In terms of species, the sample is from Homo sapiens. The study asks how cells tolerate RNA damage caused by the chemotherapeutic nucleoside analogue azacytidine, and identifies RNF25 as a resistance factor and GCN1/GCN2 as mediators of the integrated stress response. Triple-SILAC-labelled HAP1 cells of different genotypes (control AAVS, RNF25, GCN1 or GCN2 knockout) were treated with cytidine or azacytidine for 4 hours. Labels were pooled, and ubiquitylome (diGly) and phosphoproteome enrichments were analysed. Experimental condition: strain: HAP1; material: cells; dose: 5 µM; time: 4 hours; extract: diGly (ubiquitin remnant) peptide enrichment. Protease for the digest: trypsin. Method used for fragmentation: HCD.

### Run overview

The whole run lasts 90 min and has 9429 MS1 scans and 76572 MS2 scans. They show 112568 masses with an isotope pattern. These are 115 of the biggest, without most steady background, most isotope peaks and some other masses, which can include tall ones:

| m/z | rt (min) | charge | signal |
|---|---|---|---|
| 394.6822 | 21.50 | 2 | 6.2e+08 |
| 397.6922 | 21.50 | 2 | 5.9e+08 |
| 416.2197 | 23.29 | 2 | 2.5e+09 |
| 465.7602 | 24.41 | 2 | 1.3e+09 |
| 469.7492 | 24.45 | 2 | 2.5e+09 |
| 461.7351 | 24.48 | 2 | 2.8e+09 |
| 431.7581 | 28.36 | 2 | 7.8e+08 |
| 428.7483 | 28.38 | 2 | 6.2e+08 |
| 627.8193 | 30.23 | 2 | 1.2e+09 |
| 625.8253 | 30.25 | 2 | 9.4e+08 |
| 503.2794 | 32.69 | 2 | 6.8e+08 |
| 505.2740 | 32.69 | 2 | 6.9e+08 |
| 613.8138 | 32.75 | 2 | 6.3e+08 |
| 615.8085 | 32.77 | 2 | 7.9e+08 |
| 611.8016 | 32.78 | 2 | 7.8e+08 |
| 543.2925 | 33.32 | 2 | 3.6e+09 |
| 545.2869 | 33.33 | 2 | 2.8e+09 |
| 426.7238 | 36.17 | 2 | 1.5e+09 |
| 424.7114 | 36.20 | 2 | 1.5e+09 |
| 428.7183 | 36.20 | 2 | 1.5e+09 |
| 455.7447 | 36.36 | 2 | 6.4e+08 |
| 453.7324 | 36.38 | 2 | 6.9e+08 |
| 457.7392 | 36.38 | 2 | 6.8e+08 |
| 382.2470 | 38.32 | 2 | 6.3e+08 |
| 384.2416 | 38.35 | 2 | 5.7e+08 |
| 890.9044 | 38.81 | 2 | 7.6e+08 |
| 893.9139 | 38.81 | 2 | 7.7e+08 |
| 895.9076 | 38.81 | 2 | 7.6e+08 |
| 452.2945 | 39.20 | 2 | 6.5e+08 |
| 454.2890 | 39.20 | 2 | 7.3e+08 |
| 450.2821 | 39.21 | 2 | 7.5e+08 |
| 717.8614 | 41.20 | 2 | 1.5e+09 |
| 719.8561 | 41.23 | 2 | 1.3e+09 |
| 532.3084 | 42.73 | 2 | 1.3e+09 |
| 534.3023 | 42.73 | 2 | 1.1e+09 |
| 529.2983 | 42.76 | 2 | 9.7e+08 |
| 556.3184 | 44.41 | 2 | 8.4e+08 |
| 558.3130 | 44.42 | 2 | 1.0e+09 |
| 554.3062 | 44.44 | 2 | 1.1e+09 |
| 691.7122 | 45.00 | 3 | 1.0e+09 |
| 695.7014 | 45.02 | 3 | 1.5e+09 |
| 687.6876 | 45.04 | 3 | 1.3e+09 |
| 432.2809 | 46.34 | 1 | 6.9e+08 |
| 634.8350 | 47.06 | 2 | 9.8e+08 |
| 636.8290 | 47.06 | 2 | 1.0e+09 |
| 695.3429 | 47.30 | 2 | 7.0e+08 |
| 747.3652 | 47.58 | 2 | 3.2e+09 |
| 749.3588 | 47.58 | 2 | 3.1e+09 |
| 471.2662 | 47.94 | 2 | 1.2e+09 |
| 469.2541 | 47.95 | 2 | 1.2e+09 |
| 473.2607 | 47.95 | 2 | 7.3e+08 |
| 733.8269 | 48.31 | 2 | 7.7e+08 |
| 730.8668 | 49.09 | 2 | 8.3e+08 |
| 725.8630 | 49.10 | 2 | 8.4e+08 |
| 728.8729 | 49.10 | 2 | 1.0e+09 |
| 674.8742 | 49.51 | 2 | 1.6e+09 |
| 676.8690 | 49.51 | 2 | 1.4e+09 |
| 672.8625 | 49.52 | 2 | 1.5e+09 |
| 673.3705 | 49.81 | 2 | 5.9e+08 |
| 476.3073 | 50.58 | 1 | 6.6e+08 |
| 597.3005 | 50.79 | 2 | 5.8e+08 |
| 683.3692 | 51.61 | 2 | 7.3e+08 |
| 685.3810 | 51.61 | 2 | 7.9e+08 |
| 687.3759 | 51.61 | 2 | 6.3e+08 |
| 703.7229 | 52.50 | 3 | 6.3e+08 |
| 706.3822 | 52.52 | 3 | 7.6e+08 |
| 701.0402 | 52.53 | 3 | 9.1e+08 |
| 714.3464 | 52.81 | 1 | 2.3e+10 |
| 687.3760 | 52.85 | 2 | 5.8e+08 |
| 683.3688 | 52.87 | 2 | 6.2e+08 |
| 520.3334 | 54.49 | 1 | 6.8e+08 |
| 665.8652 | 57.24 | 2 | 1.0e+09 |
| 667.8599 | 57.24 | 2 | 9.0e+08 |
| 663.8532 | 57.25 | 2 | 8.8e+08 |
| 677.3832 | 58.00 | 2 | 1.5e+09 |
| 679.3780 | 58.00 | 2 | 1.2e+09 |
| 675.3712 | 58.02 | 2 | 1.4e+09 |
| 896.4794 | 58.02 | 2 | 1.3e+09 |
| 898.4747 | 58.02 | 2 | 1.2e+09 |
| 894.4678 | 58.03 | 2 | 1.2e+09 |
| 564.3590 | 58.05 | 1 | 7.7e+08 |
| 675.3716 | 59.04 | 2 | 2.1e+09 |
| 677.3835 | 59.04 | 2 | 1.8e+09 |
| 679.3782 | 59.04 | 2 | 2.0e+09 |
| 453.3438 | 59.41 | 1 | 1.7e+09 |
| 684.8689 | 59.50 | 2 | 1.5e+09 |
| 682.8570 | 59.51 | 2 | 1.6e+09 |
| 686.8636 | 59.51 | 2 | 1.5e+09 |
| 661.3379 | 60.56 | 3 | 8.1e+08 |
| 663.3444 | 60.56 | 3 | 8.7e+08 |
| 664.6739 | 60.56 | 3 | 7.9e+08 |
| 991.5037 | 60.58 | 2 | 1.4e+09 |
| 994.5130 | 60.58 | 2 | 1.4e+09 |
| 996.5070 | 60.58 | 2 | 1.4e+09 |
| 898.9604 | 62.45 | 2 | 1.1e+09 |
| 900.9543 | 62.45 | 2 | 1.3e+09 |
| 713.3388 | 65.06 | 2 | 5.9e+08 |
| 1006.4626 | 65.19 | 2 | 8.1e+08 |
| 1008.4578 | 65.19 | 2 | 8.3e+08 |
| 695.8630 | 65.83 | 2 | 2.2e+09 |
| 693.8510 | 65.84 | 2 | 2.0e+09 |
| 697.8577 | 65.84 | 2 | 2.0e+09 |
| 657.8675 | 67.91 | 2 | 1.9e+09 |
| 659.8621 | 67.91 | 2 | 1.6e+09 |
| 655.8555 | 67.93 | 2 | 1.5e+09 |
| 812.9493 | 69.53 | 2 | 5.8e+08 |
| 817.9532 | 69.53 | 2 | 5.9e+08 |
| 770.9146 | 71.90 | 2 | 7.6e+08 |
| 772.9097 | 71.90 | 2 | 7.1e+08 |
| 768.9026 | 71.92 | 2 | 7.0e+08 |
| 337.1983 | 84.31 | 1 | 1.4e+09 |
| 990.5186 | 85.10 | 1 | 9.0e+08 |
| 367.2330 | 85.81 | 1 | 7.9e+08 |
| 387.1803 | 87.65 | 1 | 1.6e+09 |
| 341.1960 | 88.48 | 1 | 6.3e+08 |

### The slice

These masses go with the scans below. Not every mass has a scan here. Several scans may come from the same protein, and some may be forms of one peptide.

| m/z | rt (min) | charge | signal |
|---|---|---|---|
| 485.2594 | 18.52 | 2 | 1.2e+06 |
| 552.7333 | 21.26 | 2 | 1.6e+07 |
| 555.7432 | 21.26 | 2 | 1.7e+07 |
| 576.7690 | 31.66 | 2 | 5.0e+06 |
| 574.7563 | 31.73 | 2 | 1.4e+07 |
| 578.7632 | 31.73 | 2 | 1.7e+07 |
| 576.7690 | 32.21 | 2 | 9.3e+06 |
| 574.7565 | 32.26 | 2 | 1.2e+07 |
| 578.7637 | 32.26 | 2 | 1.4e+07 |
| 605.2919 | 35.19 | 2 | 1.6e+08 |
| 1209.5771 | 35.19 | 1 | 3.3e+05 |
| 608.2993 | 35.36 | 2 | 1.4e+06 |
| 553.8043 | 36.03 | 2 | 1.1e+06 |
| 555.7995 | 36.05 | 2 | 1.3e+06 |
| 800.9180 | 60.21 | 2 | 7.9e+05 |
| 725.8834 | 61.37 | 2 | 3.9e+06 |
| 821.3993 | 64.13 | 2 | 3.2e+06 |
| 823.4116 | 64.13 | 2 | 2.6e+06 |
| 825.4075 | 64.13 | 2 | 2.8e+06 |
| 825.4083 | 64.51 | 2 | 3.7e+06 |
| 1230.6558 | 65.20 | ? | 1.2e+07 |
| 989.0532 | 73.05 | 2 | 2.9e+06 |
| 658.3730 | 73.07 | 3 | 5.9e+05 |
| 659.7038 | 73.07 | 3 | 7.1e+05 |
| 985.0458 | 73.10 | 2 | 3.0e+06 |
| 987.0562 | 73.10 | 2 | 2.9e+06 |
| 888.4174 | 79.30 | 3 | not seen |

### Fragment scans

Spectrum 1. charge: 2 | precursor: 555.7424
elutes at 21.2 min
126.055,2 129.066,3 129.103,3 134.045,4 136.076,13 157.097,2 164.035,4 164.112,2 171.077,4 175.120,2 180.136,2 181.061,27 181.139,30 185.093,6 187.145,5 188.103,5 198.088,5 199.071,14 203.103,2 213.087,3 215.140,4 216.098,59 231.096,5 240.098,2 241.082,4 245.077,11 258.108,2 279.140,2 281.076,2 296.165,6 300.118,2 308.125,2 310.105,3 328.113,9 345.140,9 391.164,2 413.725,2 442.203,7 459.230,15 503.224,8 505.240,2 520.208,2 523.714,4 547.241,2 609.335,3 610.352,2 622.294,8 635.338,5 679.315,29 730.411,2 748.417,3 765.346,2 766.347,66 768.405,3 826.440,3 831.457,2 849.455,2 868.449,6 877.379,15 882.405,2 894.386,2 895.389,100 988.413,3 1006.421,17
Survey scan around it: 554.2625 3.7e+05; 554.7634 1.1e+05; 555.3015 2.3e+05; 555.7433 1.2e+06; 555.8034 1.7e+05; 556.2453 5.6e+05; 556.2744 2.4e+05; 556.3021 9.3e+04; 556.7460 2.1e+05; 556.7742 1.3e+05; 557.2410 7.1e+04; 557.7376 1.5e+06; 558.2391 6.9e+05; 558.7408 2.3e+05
Peaks accounted for: imm(Y) = 136.076; y1-NH3 = 164.112; y1 = 181.139; a2 = 188.103; b2-H2O = 198.088; b2-NH3 = 199.071; b2 = 216.098; int QE-H2O = 240.098; int QE = 258.108; y2-NH3 = 279.140; y2 = 296.165; int SGY = 308.125; b3-NH3 = 328.113; b3 = 345.140; y3-NH3 = 442.203; y3 = 459.230; y8-H2O++ = 503.224; y4 = 622.294; y5 = 679.315; y6 = 766.347; y7-H2O = 877.379; y7 = 895.389; y8-NH3 = 1006.421
Interpretation: SQESGYYDR(+6) (prob. 0.99)

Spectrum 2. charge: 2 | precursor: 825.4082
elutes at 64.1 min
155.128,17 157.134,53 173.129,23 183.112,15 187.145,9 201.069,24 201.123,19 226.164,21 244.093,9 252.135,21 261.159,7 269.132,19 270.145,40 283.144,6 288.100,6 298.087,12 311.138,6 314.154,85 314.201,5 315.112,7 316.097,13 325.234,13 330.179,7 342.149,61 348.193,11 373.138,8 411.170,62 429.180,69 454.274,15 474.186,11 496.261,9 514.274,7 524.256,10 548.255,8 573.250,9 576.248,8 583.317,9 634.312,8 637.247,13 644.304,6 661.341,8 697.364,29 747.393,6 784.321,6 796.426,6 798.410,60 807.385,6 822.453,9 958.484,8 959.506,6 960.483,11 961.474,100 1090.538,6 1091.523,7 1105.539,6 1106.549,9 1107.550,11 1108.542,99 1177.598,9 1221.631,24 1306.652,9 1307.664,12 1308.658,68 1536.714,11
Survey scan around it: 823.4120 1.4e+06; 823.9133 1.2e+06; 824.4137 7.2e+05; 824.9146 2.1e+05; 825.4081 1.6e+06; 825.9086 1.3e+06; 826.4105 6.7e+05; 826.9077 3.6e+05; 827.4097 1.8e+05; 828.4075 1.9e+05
Peaks accounted for: y1 = 155.128; int SL-CO = 173.129; int SL-H2O = 183.112; int SL = 201.123; y2 = 226.164; int NE = 244.093; int LF = 261.159; int FY-CO = 283.144; int C[+125.0477]S-CO = 288.100; int C[+125.0477]S-H2O = 298.087; int FY = 311.138; a2 = 314.154; int C[+125.0477]S = 316.097; y3 = 325.234; int SLF-H2O = 330.179; b2 = 342.149; int SLF = 348.193; int NEE = 373.138; b3-H2O = 411.170; b3 = 429.180; y4 = 454.274; int TNEE = 474.186; b4-H2O = 524.256; int C[+125.0477]SLF = 576.248; y5 = 583.317; y6 = 697.364; y7 = 798.410; y8 = 961.474; y9-H2O = 1090.538; y9-NH3 = 1091.523; y9 = 1108.542; y10 = 1221.631; y11 = 1308.658; y12 = 1536.714
Interpretation: LC[+125.0477]SLFYTNEEVAK[+8.0142] (prob. 0.90)

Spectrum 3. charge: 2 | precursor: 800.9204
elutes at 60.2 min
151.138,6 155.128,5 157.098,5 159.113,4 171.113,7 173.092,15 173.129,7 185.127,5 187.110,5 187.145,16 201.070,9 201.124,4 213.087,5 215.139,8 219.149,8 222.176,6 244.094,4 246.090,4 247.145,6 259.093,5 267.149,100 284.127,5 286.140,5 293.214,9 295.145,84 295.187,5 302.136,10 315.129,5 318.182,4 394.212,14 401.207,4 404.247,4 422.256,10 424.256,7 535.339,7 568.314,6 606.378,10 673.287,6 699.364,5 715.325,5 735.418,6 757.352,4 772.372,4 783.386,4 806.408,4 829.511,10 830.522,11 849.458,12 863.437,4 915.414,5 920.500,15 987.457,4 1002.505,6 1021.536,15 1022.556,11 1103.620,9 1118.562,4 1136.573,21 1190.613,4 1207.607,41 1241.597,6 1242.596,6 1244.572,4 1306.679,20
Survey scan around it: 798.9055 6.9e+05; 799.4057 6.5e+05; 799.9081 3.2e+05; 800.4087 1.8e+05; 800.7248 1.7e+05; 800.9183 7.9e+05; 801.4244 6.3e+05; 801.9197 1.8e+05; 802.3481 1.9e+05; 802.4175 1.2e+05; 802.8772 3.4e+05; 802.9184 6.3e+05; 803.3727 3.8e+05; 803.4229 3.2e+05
Peaks accounted for: y1 = 151.138; int VA = 171.113; int TA = 173.092; int AL = 185.127; int FV-CO = 219.149; y2 = 222.176; int NE = 244.094; int FV = 247.145; a2 = 267.149; int VAD = 286.140; y3 = 293.214; b2 = 295.145; int ANE = 315.129; int FVA = 318.182; b3 = 394.212; y4-H2O = 404.247; y4 = 422.256; y5 = 535.339; y6 = 606.378; y7 = 735.418; y8 = 849.458; y9 = 920.500; y10 = 1021.536; y11-H2O = 1118.562; y11 = 1136.573; y12 = 1207.607; y13 = 1306.679
Interpretation: FFVADTANEALEAAK(+4) (prob. 0.90)

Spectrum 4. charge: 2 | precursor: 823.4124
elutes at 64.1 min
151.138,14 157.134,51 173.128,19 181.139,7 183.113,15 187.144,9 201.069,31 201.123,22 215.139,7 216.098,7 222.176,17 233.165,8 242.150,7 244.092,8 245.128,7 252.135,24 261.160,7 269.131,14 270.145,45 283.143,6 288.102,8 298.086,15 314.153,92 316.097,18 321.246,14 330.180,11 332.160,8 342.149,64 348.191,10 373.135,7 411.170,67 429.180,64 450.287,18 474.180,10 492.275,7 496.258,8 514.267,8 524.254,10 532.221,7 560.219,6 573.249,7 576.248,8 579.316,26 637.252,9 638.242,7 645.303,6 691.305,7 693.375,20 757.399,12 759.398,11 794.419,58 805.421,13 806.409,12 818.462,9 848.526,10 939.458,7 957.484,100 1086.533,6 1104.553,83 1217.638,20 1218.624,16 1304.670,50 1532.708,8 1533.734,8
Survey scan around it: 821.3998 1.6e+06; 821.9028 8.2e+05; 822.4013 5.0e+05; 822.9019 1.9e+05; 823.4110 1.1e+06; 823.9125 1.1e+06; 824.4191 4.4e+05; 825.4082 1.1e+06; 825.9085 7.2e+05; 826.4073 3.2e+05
Compared with scan 2, the neutral mass is about 3.99 Da lighter. The peaks in common include scan 2's b2 and b3. Shifted by that mass: that scan's y1 to 151.138, y2 to 222.176, y3 to 321.246, y4 to 450.287, y6 to 693.375.
Peaks accounted for: y1 = 151.138; int SL-CO = 173.128; int SL-H2O = 183.113; int SL = 201.123; int TN = 216.098; y2 = 222.176; int LF-CO = 233.165; int NE = 244.092; int LF = 261.160; int C[+125.0477]S-CO = 288.102; int C[+125.0477]S-H2O = 298.086; a2 = 314.153; int C[+125.0477]S = 316.097; y3 = 321.246; int SLF-H2O = 330.180; b2 = 342.149; int SLF = 348.191; int NEE = 373.135; b3-H2O = 411.170; b3 = 429.180; y4 = 450.287; int TNEE = 474.180; b4-H2O = 524.254; int C[+125.0477]SLF = 576.248; y6 = 693.375; y7 = 794.419; y8 = 957.484; y9-H2O = 1086.533; y9 = 1104.553; y10 = 1217.638; y11 = 1304.670
Interpretation: LC[+125.0477]SLFYTNEEVAK[+4.0251] (prob. 0.90)

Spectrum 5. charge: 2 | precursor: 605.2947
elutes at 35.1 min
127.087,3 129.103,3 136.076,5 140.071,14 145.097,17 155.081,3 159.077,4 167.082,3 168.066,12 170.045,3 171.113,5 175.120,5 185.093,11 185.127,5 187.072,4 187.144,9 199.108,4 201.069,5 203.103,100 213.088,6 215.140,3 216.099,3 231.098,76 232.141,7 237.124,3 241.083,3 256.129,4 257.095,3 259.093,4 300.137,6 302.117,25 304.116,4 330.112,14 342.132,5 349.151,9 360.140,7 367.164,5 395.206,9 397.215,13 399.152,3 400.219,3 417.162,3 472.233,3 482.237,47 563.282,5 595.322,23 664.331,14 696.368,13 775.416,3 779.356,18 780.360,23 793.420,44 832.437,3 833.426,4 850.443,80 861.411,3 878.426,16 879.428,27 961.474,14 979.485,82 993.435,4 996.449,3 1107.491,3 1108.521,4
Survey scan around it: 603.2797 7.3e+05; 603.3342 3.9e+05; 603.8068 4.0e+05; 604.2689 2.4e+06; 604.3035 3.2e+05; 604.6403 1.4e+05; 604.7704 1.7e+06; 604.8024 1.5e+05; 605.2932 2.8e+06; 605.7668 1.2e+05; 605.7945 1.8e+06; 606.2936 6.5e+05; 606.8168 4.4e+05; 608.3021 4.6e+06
Peaks accounted for: int GP-CO = 127.087; imm(Y) = 136.076; int GP = 155.081; int EG-CO = 159.077; int PT-CO = 171.113; y1 = 175.120; int EG = 187.072; int TL-CO = 187.144; int PT = 199.108; a2 = 203.103; b2-H2O = 213.088; int TL = 215.140; b2 = 231.098; y2 = 232.141; int EE-H2O = 241.083; int GPT = 256.129; int EE = 259.093; b3-H2O = 342.132; b3 = 360.140; y3 = 395.206; y7++ = 397.215; b4-H2O = 399.152; b4 = 417.162; y4 = 482.237; y5 = 595.322; y6 = 696.368; y7-H2O = 775.416; y7 = 793.420; y8-H2O = 832.437; y8 = 850.443; y9-H2O = 961.474; y9 = 979.485; y10 = 1108.521
Interpretation: TEEGPTLSYGR (prob. 0.99)

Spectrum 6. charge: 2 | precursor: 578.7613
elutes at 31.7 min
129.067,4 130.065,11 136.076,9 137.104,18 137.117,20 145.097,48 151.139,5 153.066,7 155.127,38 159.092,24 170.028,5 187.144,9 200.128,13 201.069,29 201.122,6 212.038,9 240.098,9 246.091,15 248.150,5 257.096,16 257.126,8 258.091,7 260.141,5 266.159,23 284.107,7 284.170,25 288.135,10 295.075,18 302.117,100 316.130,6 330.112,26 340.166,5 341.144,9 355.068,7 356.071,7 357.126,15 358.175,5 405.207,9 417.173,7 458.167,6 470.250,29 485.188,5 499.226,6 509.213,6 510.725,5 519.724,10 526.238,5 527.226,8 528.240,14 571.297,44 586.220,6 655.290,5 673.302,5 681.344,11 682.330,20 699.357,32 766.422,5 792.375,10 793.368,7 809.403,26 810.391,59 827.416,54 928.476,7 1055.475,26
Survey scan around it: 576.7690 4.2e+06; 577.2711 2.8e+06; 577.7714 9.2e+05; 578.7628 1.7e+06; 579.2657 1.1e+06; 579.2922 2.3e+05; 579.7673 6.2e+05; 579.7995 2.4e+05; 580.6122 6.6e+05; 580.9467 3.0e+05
Peaks accounted for: y1-H2O = 137.117; y1 = 155.127; imm(W) = 159.092; int QQ = 257.126; int TW-CO = 260.141; y2-H2O = 266.159; y2 = 284.170; int TW = 288.135; a2 = 302.117; int WE = 316.130; b2 = 330.112; int C[+125.0477]Q = 357.126; int QQT = 358.175; y6-H2O++ = 405.207; b3 = 458.167; y3 = 470.250; y7-NH3++ = 519.724; y7++ = 528.240; y4 = 571.297; y5-H2O = 681.344; y5-NH3 = 682.330; y5 = 699.357; y6-H2O = 809.403; y6-NH3 = 810.391; y6 = 827.416; y7 = 1055.475
Interpretation: TC[+125.0477]QQTWEK[+8.0142] (prob. 0.90)

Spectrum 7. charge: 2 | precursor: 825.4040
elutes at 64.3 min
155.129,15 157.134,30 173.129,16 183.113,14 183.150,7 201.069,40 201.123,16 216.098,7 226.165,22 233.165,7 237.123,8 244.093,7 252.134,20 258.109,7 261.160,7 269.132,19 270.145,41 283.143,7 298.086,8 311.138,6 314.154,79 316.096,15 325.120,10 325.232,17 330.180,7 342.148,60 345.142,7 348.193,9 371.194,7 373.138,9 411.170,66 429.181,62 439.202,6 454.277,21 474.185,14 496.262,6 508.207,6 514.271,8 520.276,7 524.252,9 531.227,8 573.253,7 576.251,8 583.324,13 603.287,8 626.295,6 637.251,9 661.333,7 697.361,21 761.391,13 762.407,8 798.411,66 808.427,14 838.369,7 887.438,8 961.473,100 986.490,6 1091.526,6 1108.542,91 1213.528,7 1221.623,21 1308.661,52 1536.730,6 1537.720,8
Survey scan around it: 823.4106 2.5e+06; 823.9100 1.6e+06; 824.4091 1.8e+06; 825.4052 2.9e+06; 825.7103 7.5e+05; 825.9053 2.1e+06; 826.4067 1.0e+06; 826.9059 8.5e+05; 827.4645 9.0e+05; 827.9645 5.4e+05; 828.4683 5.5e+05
Same precursor as scan 2 and at about the same time. Shared peaks include scan 2's y5, y6, y7, y8, y9, y10, y11 and y12.
Peaks accounted for: y1 = 155.129; int SL-CO = 173.129; int SL-H2O = 183.113; int SL = 201.123; int TN = 216.098; y2 = 226.165; int LF-CO = 233.165; int NE = 244.093; int LF = 261.160; int FY-CO = 283.143; int C[+125.0477]S-H2O = 298.086; int FY = 311.138; a2 = 314.154; int C[+125.0477]S = 316.096; y3 = 325.232; int SLF-H2O = 330.180; b2 = 342.148; int TNE = 345.142; int SLF = 348.193; int NEE = 373.138; b3-H2O = 411.170; b3 = 429.181; y4 = 454.277; int TNEE = 474.185; int YTNE = 508.207; b4-H2O = 524.252; int C[+125.0477]SLF = 576.251; y5 = 583.324; y6 = 697.361; y7 = 798.411; y8 = 961.473; y9-NH3 = 1091.526; y9 = 1108.542; y10 = 1221.623; y11 = 1308.661; y12 = 1536.730
Interpretation: LC[+125.0477]SLFYTNEEVAK[+8.0142] (prob. 0.90)

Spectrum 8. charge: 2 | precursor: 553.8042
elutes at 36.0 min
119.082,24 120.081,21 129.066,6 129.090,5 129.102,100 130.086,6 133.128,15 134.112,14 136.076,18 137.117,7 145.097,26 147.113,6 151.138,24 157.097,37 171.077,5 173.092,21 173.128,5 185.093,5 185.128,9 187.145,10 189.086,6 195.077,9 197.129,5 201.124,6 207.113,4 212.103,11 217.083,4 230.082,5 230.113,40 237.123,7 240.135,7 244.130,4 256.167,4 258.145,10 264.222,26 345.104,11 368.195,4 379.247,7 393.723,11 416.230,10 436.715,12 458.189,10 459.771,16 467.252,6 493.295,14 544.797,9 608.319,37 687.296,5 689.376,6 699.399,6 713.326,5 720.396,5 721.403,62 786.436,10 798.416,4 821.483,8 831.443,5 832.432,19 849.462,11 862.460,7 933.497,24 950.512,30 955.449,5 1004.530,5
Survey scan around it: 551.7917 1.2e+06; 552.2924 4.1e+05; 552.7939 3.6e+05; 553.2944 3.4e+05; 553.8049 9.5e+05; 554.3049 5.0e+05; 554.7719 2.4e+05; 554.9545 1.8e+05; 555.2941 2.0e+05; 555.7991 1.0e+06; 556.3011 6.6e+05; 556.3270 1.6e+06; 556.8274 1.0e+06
Peaks accounted for: a2 = 129.102; y1-H2O = 133.128; y1-NH3 = 134.112; y1 = 151.138; b2 = 157.097; int VT-CO = 173.128; int VT = 201.124; int TQ-H2O = 212.103; int TQ = 230.113; b3-H2O = 240.135; b3 = 258.145; y2 = 264.222; int DND = 345.104; b4-H2O = 368.195; y3 = 379.247; y7-H2O++ = 416.230; int IDND = 458.189; y4 = 493.295; prec-H2O++ = 544.797; y5 = 608.319; y6 = 721.403; y7-NH3 = 832.432; y7 = 849.462; y8 = 950.512
Interpretation: GVTQIDNDLK(+4) (prob. 0.99)

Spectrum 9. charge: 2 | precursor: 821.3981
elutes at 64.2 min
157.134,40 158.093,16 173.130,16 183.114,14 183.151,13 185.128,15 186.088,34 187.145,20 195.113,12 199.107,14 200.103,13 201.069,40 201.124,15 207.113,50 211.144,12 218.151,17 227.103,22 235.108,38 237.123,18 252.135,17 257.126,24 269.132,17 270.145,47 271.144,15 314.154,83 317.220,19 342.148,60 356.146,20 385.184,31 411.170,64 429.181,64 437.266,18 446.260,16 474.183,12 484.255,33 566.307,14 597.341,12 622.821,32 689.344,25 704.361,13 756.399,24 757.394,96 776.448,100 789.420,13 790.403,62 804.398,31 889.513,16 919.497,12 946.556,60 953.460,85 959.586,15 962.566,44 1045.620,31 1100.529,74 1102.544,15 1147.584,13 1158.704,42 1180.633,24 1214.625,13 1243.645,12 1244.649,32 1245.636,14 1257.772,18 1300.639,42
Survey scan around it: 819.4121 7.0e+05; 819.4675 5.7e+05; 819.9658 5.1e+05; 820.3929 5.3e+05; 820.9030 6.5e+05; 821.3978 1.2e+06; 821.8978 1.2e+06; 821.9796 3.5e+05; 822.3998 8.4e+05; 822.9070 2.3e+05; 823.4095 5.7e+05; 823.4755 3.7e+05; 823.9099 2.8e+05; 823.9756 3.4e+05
Against scan 4, the neutral mass is about 4.03 Da lighter. Recurring here: scan 4's b2 and b3. Shifted by that mass: scan 4's y2 to 218.151, y3 to 317.220, y4 to 446.260, y7 to 790.403, y9 to 1100.529.
Peaks accounted for: y2-NH3 = 201.124; y2 = 218.151; a2 = 314.154; y3 = 317.220; b2 = 342.148; b3-H2O = 411.170; b3 = 429.181; y4 = 446.260; int TNEE = 474.183; b5 = 689.344; y7 = 790.403; b7 = 953.460; y9 = 1100.529; y11 = 1300.639
Interpretation: LC[+125.0477]SLFYTNEEVAK (prob. 0.90)

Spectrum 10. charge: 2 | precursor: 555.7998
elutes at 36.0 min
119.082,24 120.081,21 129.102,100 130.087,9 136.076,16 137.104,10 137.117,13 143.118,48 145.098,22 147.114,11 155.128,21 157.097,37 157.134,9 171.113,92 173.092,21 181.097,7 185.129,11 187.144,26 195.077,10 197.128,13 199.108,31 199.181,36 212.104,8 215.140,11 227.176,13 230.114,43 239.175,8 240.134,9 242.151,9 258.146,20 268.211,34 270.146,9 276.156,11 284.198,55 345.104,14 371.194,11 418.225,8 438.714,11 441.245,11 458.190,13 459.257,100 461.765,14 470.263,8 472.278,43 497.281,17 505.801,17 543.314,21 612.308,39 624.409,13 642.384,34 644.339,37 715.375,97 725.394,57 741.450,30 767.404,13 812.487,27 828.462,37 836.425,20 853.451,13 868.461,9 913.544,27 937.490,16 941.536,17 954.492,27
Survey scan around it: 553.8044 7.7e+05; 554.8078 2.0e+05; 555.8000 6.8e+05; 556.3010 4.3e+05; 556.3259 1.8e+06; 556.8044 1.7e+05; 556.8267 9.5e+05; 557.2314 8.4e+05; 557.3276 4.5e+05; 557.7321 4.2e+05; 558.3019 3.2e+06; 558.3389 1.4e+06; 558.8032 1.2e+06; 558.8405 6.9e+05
Against scan 8, this peptide measures about 3.99 Da heavier. Shared peaks include that scan's b2 and b3. Shifted by that mass: scan 8's y1 to 155.128, y2 to 268.211, y4 to 497.281, y5 to 612.308, y6 to 725.394.
Peaks accounted for: a2 = 129.102; y1-H2O = 137.117; y1 = 155.128; b2 = 157.097; b3-H2O = 240.134; b3 = 258.146; y2 = 268.211; int DND = 345.104; y7-H2O++ = 418.225; int IDND = 458.190; y4 = 497.281; y5 = 612.308; y6 = 725.394; y7-NH3 = 836.425; y7 = 853.451; y8 = 954.492
Interpretation: GVTQIDNDLK(+8) (prob. 0.99)

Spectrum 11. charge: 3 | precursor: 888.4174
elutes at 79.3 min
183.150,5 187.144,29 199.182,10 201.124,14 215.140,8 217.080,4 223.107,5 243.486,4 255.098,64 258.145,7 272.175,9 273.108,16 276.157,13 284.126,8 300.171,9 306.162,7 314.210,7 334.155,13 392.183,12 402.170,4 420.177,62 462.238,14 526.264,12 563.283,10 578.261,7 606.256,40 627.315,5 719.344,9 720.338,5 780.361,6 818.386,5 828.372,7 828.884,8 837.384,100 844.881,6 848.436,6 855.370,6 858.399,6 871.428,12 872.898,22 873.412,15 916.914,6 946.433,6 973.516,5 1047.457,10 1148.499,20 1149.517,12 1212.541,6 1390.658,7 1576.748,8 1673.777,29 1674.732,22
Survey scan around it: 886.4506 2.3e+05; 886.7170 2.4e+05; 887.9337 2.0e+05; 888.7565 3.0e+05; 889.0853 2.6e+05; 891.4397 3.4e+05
Peaks accounted for: int IS = 201.124; y3-NH3++ = 223.107; b2-H2O = 255.098; y2-H2O = 258.145; int WL-CO = 272.175; b2 = 273.108; y2 = 276.157; int PGE = 284.126; int WL = 300.171; int FW-CO = 306.162; int LIS = 314.210; int FW = 334.155; a3 = 392.183; b3-H2O = 402.170; b3 = 420.177; y3 = 462.238; int PGEK[+114.0429] = 526.264; y4 = 563.283; a4 = 578.261; b4 = 606.256; int PGEK[+114.0429]T = 627.315; b5 = 719.344; y12-H2O++ = 828.372; y12-NH3++ = 828.884; y12++ = 837.384; int PGEK[+114.0429]TC[+125.0477] = 855.370; y13++ = 872.898; y7 = 1047.457; y8 = 1148.499; y9 = 1390.658; y12 = 1673.777
Interpretation: [+42.0106]-TEFWLISAPGEK[+114.0429]TC[+125.0477]QQTWEK (prob. 0.90)

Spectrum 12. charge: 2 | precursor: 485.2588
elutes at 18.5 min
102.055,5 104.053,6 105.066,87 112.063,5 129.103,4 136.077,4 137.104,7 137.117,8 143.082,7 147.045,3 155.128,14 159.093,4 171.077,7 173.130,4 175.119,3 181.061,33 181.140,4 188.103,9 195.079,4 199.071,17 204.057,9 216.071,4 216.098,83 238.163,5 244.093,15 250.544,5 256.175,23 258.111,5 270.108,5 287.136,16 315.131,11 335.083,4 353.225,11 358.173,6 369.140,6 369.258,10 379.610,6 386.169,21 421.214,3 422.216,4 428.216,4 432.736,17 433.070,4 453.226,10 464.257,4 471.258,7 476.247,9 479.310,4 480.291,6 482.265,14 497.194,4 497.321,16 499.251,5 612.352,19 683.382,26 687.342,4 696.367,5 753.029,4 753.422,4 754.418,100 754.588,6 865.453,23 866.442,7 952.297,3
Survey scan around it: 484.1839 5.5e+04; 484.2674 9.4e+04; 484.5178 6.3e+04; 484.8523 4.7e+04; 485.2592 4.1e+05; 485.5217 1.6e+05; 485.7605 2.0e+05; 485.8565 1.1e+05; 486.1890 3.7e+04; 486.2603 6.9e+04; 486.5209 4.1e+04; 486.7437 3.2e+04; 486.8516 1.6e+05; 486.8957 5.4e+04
Peaks accounted for: y1-H2O = 137.117; int AA = 143.082; y1 = 155.128; a2 = 188.103; b2-NH3 = 199.071; b2 = 216.098; y2-H2O = 238.163; int DQ = 244.093; y2 = 256.175; int AAD = 258.111; b3-NH3 = 270.108; b3 = 287.136; int ADQ = 315.131; b4 = 358.173; y3 = 369.258; int QAAD = 386.169; int ADQI = 428.216; y8-H2O++ = 432.736; prec-H2O++ = 476.247; y4-H2O = 479.310; y4-NH3 = 480.291; y4 = 497.321; y5 = 612.352; y6 = 683.382; y7 = 754.418; y8-NH3 = 865.453
Interpretation: SQAADQITK(+8) (prob. 0.99)

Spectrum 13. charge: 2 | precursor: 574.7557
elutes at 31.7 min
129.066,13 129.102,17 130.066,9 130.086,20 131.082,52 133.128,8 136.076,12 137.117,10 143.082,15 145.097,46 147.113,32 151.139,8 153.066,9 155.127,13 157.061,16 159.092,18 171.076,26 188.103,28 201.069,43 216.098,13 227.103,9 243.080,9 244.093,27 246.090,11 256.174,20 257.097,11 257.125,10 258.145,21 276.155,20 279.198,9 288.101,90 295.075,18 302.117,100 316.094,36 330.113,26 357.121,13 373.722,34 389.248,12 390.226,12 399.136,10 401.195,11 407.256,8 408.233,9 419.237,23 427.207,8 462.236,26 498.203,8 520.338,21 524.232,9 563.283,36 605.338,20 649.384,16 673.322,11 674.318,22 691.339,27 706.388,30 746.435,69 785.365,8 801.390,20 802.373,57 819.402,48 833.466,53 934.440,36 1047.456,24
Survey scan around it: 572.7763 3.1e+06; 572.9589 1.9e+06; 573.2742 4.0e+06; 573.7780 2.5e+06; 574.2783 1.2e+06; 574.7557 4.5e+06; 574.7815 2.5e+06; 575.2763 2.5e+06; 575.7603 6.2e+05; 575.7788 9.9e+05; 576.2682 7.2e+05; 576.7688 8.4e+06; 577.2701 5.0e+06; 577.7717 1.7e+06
Against scan 6, this peptide measures about 8.01 Da lighter. Shared peaks include scan 6's b2. Shifted by that mass: that scan's y1 to 147.113, y2 to 276.155, y3 to 462.236, y4 to 563.283, y5 to 691.339.
Peaks accounted for: y1-H2O = 129.102; y1-NH3 = 130.086; y1 = 147.113; imm(W) = 159.092; y2-H2O = 258.145; y2 = 276.155; a2 = 302.117; b2 = 330.113; y6-H2O++ = 401.195; y3 = 462.236; y7++ = 524.232; y4 = 563.283; y5-NH3 = 674.318; y5 = 691.339; y6-H2O = 801.390; y6-NH3 = 802.373; y6 = 819.402; y7 = 1047.456
Interpretation: TC[+125.0477]QQTWEK (prob. 0.90)

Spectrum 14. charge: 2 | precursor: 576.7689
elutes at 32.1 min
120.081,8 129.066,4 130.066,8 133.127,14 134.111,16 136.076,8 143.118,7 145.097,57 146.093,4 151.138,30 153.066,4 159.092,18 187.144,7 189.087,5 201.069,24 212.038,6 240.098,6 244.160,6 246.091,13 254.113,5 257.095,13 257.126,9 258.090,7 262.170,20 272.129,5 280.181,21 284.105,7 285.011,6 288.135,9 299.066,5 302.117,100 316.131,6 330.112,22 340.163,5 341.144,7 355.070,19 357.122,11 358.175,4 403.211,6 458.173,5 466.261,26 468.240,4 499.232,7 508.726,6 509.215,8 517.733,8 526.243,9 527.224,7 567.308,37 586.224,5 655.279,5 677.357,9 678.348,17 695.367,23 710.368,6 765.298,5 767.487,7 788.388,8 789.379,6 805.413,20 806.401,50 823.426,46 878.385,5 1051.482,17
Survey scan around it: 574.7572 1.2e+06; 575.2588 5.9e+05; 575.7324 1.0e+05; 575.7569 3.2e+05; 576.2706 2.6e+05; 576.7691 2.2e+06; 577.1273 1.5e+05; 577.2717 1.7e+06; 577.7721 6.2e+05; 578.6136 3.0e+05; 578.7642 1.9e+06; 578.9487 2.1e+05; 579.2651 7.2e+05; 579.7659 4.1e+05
Compared with scan 13, the neutral mass is about 4.03 Da heavier. Recurring here: that scan's b2. Moved by the same mass: scan 13's y1 to 151.138, y2 to 280.181, y3 to 466.261, y4 to 567.308, y5 to 695.367.
Peaks accounted for: y1-H2O = 133.127; y1-NH3 = 134.111; y1 = 151.138; imm(W) = 159.092; int QQ = 257.126; y2-H2O = 262.170; y2 = 280.181; int TW = 288.135; a2 = 302.117; int WE = 316.131; b2 = 330.112; int QQT-H2O = 340.163; int C[+125.0477]Q = 357.122; int QQT = 358.175; y6-H2O++ = 403.211; b3 = 458.173; y3 = 466.261; y7-NH3++ = 517.733; y7++ = 526.243; y4 = 567.308; b4 = 586.224; y5-H2O = 677.357; y5 = 695.367; y6-H2O = 805.413; y6-NH3 = 806.401; y6 = 823.426; y7 = 1051.482
Interpretation: TC[+125.0477]QQTWEK[+4.0251] (prob. 0.90)

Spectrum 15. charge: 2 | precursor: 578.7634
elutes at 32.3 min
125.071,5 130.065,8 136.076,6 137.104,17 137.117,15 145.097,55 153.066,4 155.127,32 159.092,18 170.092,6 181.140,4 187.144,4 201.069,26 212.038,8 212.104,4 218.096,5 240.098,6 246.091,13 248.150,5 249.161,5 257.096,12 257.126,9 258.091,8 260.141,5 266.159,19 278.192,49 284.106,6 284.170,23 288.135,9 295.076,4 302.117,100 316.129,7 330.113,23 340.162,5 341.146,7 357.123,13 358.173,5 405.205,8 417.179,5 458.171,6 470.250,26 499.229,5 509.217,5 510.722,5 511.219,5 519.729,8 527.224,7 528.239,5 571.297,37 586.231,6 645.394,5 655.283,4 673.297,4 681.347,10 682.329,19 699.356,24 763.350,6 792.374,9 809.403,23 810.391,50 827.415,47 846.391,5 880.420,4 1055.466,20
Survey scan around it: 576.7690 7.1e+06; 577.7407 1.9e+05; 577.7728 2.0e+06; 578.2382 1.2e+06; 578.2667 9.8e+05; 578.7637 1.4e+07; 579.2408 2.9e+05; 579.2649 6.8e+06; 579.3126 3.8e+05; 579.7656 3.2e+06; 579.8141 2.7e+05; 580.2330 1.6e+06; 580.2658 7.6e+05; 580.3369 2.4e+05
The same precursor as scan 6. Recurring here: that scan's y1, y2, y3, y4, y5, y6, y7 and y7++.
Peaks accounted for: y1-H2O = 137.117; y1 = 155.127; imm(W) = 159.092; int QQ = 257.126; int TW-CO = 260.141; y2-H2O = 266.159; y2 = 284.170; int TW = 288.135; a2 = 302.117; int WE = 316.129; b2 = 330.113; int QQT-H2O = 340.162; int C[+125.0477]Q = 357.123; int QQT = 358.173; y6-H2O++ = 405.205; int TWE = 417.179; b3 = 458.171; y3 = 470.250; y7-NH3++ = 519.729; y7++ = 528.239; y4 = 571.297; b4 = 586.231; y5-H2O = 681.347; y5-NH3 = 682.329; y5 = 699.356; y6-H2O = 809.403; y6-NH3 = 810.391; y6 = 827.415; y7 = 1055.466
Interpretation: TC[+125.0477]QQTWEK[+8.0142] (prob. 0.90)

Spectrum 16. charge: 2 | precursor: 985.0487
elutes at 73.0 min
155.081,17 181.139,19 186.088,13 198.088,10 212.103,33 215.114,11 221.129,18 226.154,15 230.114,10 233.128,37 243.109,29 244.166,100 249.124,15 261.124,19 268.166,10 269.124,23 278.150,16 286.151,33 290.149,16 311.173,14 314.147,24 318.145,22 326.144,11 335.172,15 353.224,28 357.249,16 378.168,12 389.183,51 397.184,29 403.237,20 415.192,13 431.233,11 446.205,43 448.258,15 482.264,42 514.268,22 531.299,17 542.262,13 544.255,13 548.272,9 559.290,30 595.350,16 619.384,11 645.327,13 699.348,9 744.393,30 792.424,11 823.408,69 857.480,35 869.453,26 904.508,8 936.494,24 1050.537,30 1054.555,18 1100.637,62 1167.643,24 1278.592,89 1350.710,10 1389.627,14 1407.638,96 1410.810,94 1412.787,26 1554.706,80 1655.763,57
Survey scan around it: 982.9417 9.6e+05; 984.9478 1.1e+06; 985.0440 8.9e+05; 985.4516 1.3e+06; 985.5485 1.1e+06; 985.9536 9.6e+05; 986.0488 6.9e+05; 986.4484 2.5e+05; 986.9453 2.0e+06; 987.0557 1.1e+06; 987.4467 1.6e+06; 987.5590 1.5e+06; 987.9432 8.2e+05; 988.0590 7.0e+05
Peaks accounted for: y2-H2O = 226.154; y2 = 244.166; b3 = 268.166; int PNV = 311.173; int GPY = 318.145; y3 = 357.249; int DYV = 378.168; int PYQ = 389.183; a4 = 403.237; b4 = 431.233; int GPYQ = 446.205; int PVGID = 482.264; b5-NH3 = 542.262; b5 = 559.290; y5 = 619.384; int PVGIDY = 645.327; int PYQPNV = 699.348; b8 = 869.453; y8 = 904.508; y10 = 1100.637; b13 = 1350.710; y13 = 1410.810
Interpretation: IGPYQPNVPVGIDYVIPK (prob. 0.90)

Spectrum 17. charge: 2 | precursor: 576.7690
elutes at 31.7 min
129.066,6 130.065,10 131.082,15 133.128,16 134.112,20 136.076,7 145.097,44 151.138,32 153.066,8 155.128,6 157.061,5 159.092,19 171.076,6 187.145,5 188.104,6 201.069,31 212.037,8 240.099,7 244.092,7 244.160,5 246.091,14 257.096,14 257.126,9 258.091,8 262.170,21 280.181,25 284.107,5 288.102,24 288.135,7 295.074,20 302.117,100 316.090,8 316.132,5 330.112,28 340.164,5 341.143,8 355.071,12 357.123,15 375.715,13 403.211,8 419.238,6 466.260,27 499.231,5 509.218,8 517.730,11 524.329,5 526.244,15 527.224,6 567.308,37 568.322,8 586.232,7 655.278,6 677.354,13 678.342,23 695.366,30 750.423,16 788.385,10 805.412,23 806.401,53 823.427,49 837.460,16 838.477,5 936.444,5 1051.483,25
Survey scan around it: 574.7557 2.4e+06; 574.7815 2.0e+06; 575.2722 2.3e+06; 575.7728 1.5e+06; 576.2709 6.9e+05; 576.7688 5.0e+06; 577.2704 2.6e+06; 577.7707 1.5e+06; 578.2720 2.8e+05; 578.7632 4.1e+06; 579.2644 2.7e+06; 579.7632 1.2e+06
The same precursor as scan 14 and at about the same time. The peaks in common include that scan's y1, y2, y3, y4, y5, y6, y7 and y7++.
Peaks accounted for: y1-H2O = 133.128; y1-NH3 = 134.112; y1 = 151.138; imm(W) = 159.092; int QQ = 257.126; y2-H2O = 262.170; y2 = 280.181; int TW = 288.135; a2 = 302.117; int WE = 316.132; b2 = 330.112; int C[+125.0477]Q = 357.123; y6-H2O++ = 403.211; y3 = 466.260; y7-NH3++ = 517.730; y7++ = 526.244; y4 = 567.308; b4 = 586.232; y5-H2O = 677.354; y5-NH3 = 678.342; y5 = 695.366; y6-H2O = 805.412; y6-NH3 = 806.401; y6 = 823.427; y7 = 1051.483
Interpretation: TC[+125.0477]QQTWEK[+4.0251] (prob. 0.90)

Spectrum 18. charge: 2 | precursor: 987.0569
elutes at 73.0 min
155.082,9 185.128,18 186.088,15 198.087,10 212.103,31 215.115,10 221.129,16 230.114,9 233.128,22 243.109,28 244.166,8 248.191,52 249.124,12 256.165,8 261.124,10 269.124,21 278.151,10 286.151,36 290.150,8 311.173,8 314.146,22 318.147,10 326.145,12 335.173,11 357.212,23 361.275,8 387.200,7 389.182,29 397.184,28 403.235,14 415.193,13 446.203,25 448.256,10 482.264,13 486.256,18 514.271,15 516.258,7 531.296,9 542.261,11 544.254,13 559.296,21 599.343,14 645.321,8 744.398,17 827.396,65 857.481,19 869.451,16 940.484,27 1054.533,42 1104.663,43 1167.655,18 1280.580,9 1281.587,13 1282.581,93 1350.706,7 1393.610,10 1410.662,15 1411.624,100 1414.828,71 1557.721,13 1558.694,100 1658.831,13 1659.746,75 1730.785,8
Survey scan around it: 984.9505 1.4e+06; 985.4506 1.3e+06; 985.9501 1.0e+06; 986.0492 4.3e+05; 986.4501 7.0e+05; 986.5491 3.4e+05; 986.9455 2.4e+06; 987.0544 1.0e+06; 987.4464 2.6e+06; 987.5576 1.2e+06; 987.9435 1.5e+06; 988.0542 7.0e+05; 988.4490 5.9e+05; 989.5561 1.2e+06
Relative to scan 16, this peptide measures about 4.02 Da heavier. Shared peaks include scan 16's b8 and b13. Moved by the same mass: scan 16's y3 to 361.275, y10 to 1104.663, y13 to 1414.828.
Peaks accounted for: y2 = 248.191; y3 = 361.275; b5-NH3 = 542.261; b8 = 869.451; y10 = 1104.663; b13 = 1350.706; y13 = 1414.828
Interpretation: IGPYQPNVPVGIDYVIPK(+4) (prob. 0.85)

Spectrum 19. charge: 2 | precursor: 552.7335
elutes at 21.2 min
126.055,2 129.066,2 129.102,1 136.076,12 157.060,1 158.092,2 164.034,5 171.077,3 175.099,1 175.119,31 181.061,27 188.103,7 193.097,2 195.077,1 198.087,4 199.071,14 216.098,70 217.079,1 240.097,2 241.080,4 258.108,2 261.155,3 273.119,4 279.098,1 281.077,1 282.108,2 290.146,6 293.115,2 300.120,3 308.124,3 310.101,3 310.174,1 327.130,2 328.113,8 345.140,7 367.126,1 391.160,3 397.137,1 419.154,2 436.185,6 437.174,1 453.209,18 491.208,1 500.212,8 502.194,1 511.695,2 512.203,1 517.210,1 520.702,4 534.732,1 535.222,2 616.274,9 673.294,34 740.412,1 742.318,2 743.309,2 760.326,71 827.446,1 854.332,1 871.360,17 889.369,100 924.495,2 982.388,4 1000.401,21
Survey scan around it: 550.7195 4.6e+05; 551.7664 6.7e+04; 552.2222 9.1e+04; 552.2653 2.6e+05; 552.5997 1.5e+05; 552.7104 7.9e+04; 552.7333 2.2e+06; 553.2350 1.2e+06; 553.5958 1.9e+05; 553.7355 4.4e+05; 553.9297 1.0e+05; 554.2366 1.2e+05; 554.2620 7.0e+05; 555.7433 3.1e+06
Compared with scan 1, this peptide measures about 6.02 Da lighter. Shared peaks include scan 1's b2 and b3. Moved by the same mass: that scan's y1 to 175.119, y2 to 290.146, y3 to 453.209, y4 to 616.274, y5 to 673.294.
Peaks accounted for: imm(Y) = 136.076; y1-NH3 = 158.092; y1 = 175.119; a2 = 188.103; b2-H2O = 198.087; b2-NH3 = 199.071; b2 = 216.098; int QE-H2O = 240.097; int QE = 258.108; y2-NH3 = 273.119; int YD = 279.098; y2 = 290.146; int SGY = 308.124; b3-H2O = 327.130; b3-NH3 = 328.113; b3 = 345.140; y3-NH3 = 436.185; y3 = 453.209; y8-H2O++ = 500.212; y4 = 616.274; y5 = 673.294; y6-H2O = 742.318; y6 = 760.326; y7-H2O = 871.360; y7 = 889.369; y8-NH3 = 1000.401
Interpretation: SQESGYYDR (prob. 0.99)

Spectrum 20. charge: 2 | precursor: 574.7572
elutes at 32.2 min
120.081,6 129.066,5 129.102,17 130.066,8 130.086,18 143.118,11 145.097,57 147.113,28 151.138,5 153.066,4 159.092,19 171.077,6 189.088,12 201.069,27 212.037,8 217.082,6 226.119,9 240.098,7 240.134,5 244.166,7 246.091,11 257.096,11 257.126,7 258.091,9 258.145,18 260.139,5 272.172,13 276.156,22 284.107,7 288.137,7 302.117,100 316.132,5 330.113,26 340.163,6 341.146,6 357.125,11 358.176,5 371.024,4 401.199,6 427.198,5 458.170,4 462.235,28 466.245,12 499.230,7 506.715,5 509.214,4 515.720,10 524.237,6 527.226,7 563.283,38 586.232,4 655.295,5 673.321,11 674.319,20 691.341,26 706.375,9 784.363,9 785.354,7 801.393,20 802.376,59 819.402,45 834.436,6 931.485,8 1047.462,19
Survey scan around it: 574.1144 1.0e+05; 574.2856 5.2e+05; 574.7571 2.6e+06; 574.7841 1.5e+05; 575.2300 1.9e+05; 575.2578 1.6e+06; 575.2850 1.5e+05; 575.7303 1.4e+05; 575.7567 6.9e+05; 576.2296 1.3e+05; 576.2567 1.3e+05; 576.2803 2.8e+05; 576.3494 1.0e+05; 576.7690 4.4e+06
The same precursor as scan 13 and at about the same time. Shared peaks include that scan's y1, y2, y3, y4, y5, y6, y7 and y7++.
Peaks accounted for: y1-H2O = 129.102; y1-NH3 = 130.086; y1 = 147.113; imm(W) = 159.092; int QQ = 257.126; y2-H2O = 258.145; int TW-CO = 260.139; y2 = 276.156; int TW = 288.137; a2 = 302.117; int WE = 316.132; b2 = 330.113; int C[+125.0477]Q = 357.125; y6-H2O++ = 401.199; b3 = 458.170; y3 = 462.235; y7-NH3++ = 515.720; y7++ = 524.237; y4 = 563.283; b4 = 586.232; y5-NH3 = 674.319; y5 = 691.341; y6-H2O = 801.393; y6-NH3 = 802.376; y6 = 819.402; y7 = 1047.462
Interpretation: TC[+125.0477]QQTWEK (prob. 0.90)

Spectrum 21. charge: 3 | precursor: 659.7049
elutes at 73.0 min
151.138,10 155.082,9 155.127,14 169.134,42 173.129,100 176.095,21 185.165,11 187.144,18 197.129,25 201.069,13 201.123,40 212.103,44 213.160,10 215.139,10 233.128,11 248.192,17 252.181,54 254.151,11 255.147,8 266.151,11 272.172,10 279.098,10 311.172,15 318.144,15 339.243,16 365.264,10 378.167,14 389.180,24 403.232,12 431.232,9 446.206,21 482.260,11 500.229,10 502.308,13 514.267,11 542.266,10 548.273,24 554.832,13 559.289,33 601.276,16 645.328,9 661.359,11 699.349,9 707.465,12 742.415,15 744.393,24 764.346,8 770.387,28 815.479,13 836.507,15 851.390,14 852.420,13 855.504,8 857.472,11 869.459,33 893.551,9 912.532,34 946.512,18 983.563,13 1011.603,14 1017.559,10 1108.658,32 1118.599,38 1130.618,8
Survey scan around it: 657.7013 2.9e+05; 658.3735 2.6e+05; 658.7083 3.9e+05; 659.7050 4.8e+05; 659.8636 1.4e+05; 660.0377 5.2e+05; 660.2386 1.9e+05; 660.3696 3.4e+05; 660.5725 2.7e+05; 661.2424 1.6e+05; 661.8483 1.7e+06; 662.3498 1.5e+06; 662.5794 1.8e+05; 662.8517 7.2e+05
Against scan 16, this peptide measures about 8.01 Da heavier. The peaks in common include scan 16's b4, b5 and b8. Moved by the same mass: scan 16's y2 to 252.181, y3 to 365.264, y8 to 912.532, y10 to 1108.658.
Peaks accounted for: y1 = 155.127; y2 = 252.181; int PVG = 254.151; int PNV = 311.172; int GPY = 318.144; y3 = 365.264; int DYV = 378.167; int PYQ = 389.180; b4 = 431.232; int GPYQ = 446.206; int PVGID = 482.260; b5-NH3 = 542.266; y10++ = 554.832; b5 = 559.289; int PVGIDY = 645.328; int PYQPNV = 699.349; y6 = 742.415; b7 = 770.387; b8-NH3 = 852.420; y7 = 855.504; b8 = 869.459; y8 = 912.532; y9 = 1011.603; y10 = 1108.658
Interpretation: IGPYQPNVPVGIDYVIPK(+8) (prob. 0.99)

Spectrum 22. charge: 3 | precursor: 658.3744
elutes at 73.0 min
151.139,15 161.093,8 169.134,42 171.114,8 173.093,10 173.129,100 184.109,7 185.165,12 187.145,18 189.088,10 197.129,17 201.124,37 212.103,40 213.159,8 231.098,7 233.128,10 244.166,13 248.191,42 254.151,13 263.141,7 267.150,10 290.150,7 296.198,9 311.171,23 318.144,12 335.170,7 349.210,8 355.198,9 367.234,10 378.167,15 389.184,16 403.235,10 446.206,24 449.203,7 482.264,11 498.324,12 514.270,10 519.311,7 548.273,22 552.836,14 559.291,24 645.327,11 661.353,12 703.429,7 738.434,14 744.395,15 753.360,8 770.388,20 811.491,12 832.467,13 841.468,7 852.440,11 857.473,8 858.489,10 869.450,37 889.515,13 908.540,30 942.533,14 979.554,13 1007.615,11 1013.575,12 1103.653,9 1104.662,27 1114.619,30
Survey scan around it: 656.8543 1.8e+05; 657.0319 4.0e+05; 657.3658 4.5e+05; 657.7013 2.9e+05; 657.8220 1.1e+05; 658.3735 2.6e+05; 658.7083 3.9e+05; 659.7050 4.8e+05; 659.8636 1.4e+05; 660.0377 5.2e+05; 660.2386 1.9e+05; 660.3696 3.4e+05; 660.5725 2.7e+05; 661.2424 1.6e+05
The same neutral mass as scan 18, at another charge and at about the same time. Shared peaks include that scan's b8, y2 and y10.
Peaks accounted for: y1 = 151.139; b2 = 171.114; y2 = 248.191; int PVG = 254.151; int VPV = 296.198; int PNV = 311.171; int GPY = 318.144; int PVGI = 367.234; int DYV = 378.167; int PYQ = 389.184; int GPYQ = 446.206; int GIDY = 449.203; int PVGID = 482.264; y10++ = 552.836; b5 = 559.291; int PVGIDY = 645.327; y6 = 738.434; b7-NH3 = 753.360; b7 = 770.388; b8-NH3 = 852.440; b8 = 869.450; y8 = 908.540; y9 = 1007.615; y10 = 1104.662
Interpretation: IGPYQPNVPVGIDYVIPK(+4) (prob. 0.99)

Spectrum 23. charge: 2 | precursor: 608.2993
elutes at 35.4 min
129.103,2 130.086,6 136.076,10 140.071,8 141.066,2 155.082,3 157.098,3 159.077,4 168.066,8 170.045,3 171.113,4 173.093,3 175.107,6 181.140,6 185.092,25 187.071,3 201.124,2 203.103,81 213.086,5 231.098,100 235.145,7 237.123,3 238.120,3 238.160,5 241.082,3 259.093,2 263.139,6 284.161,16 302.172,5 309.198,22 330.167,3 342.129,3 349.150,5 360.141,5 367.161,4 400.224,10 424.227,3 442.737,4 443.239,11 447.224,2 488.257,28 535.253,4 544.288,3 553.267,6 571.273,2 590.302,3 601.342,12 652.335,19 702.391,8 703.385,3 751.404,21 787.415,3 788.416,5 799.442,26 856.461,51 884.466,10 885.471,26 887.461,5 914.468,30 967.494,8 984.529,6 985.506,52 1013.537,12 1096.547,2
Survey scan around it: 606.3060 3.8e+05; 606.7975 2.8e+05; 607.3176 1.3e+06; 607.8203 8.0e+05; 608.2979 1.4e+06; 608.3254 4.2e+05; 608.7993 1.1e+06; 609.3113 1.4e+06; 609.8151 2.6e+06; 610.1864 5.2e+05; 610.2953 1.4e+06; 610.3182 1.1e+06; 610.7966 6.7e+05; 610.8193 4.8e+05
Compared with scan 5, this peptide measures about 6.01 Da heavier. Recurring here: that scan's b2 and b3. Moved by the same mass, divided by the ion's charge: scan 5's y4 to 488.257, y5 to 601.342, y6 to 702.391, y7 to 799.442, y7++ to 400.224.
Peaks accounted for: imm(Y) = 136.076; int GP = 155.082; int EG-CO = 159.077; y1 = 181.140; int EG = 187.071; int LS = 201.124; a2 = 203.103; b2-H2O = 213.086; b2 = 231.098; y2 = 238.160; int EE-H2O = 241.082; int EE = 259.093; int TLS-H2O = 284.161; int TLS = 302.172; b3-H2O = 342.129; b3 = 360.141; y7++ = 400.224; y4 = 488.257; y5 = 601.342; y6 = 702.391; y7 = 799.442; y8 = 856.461; y9-H2O = 967.494; y9 = 985.506; y10-H2O = 1096.547
Interpretation: TEEGPTLSYGR(+6) (prob. 0.99)

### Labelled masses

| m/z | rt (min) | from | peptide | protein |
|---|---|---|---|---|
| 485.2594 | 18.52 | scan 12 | SQAADQITK(+8) | SUCLG2 |
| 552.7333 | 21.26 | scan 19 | SQESGYYDR | MATR3 |
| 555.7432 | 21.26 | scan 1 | SQESGYYDR(+6) | MATR3 |
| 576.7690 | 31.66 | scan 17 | TC[+125.0477]QQTWEK[+4.0251] | ATP6V1C1 |
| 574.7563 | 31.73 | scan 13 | TC[+125.0477]QQTWEK | ATP6V1C1 |
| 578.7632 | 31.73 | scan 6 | TC[+125.0477]QQTWEK[+8.0142] | ATP6V1C1 |
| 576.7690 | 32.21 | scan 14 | TC[+125.0477]QQTWEK[+4.0251] | ATP6V1C1 |
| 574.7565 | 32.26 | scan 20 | TC[+125.0477]QQTWEK | ATP6V1C1 |
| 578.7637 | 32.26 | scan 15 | TC[+125.0477]QQTWEK[+8.0142] | ATP6V1C1 |
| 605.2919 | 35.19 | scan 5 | TEEGPTLSYGR | MATR3 |
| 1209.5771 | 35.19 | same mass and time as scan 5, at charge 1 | TEEGPTLSYGR | MATR3 |
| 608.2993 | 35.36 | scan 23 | TEEGPTLSYGR(+6) | MATR3 |
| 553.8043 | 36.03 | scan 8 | GVTQIDNDLK(+4) | ATP6V1C1 |
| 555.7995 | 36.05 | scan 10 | GVTQIDNDLK(+8) | ATP6V1C1 |
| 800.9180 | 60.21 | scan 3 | FFVADTANEALEAAK(+4) | SUCLG2 |
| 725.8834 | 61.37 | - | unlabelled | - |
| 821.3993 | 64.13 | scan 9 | LC[+125.0477]SLFYTNEEVAK | MATR3 |
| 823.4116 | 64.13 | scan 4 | LC[+125.0477]SLFYTNEEVAK[+4.0251] | MATR3 |
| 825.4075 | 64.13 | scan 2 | LC[+125.0477]SLFYTNEEVAK[+8.0142] | MATR3 |
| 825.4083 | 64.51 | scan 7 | LC[+125.0477]SLFYTNEEVAK[+8.0142] | MATR3 |
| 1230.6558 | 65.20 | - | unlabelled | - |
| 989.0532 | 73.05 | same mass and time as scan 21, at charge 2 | IGPYQPNVPVGIDYVIPK(+8) | MATR3 |
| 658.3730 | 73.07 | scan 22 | IGPYQPNVPVGIDYVIPK(+4) | MATR3 |
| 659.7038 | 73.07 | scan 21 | IGPYQPNVPVGIDYVIPK(+8) | MATR3 |
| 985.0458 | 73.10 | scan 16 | IGPYQPNVPVGIDYVIPK | MATR3 |
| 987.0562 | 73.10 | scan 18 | IGPYQPNVPVGIDYVIPK(+4) | MATR3 |
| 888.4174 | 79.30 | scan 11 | [+42.0106]-TEFWLISAPGEK[+114.0429]TC[+125.0477]QQTWEK | ATP6V1C1 |

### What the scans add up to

- Scans 1, 2, 4, 5, 7, 9, 16, 18, 19, 21, 22 and 23: 4 peptides of Matrin-3 (MATR3, P43243). These scans cover residues 150-160, 208-216, 781-798 and 805-817 of its 847 residues.
- Scans 3 and 12: 2 peptides of Succinate--CoA ligase [GDP-forming] subunit beta, mitochondrial (SUCLG2, Q96I99). These scans cover residues 59-73 and 219-227 of its 432 residues.
- Scans 6, 8, 10, 11, 13, 14, 15, 17 and 20: 3 peptides of V-type proton ATPase subunit C 1 (ATP6V1C1, P21283). These scans cover residues 2-21 and 128-137 of its 382 residues.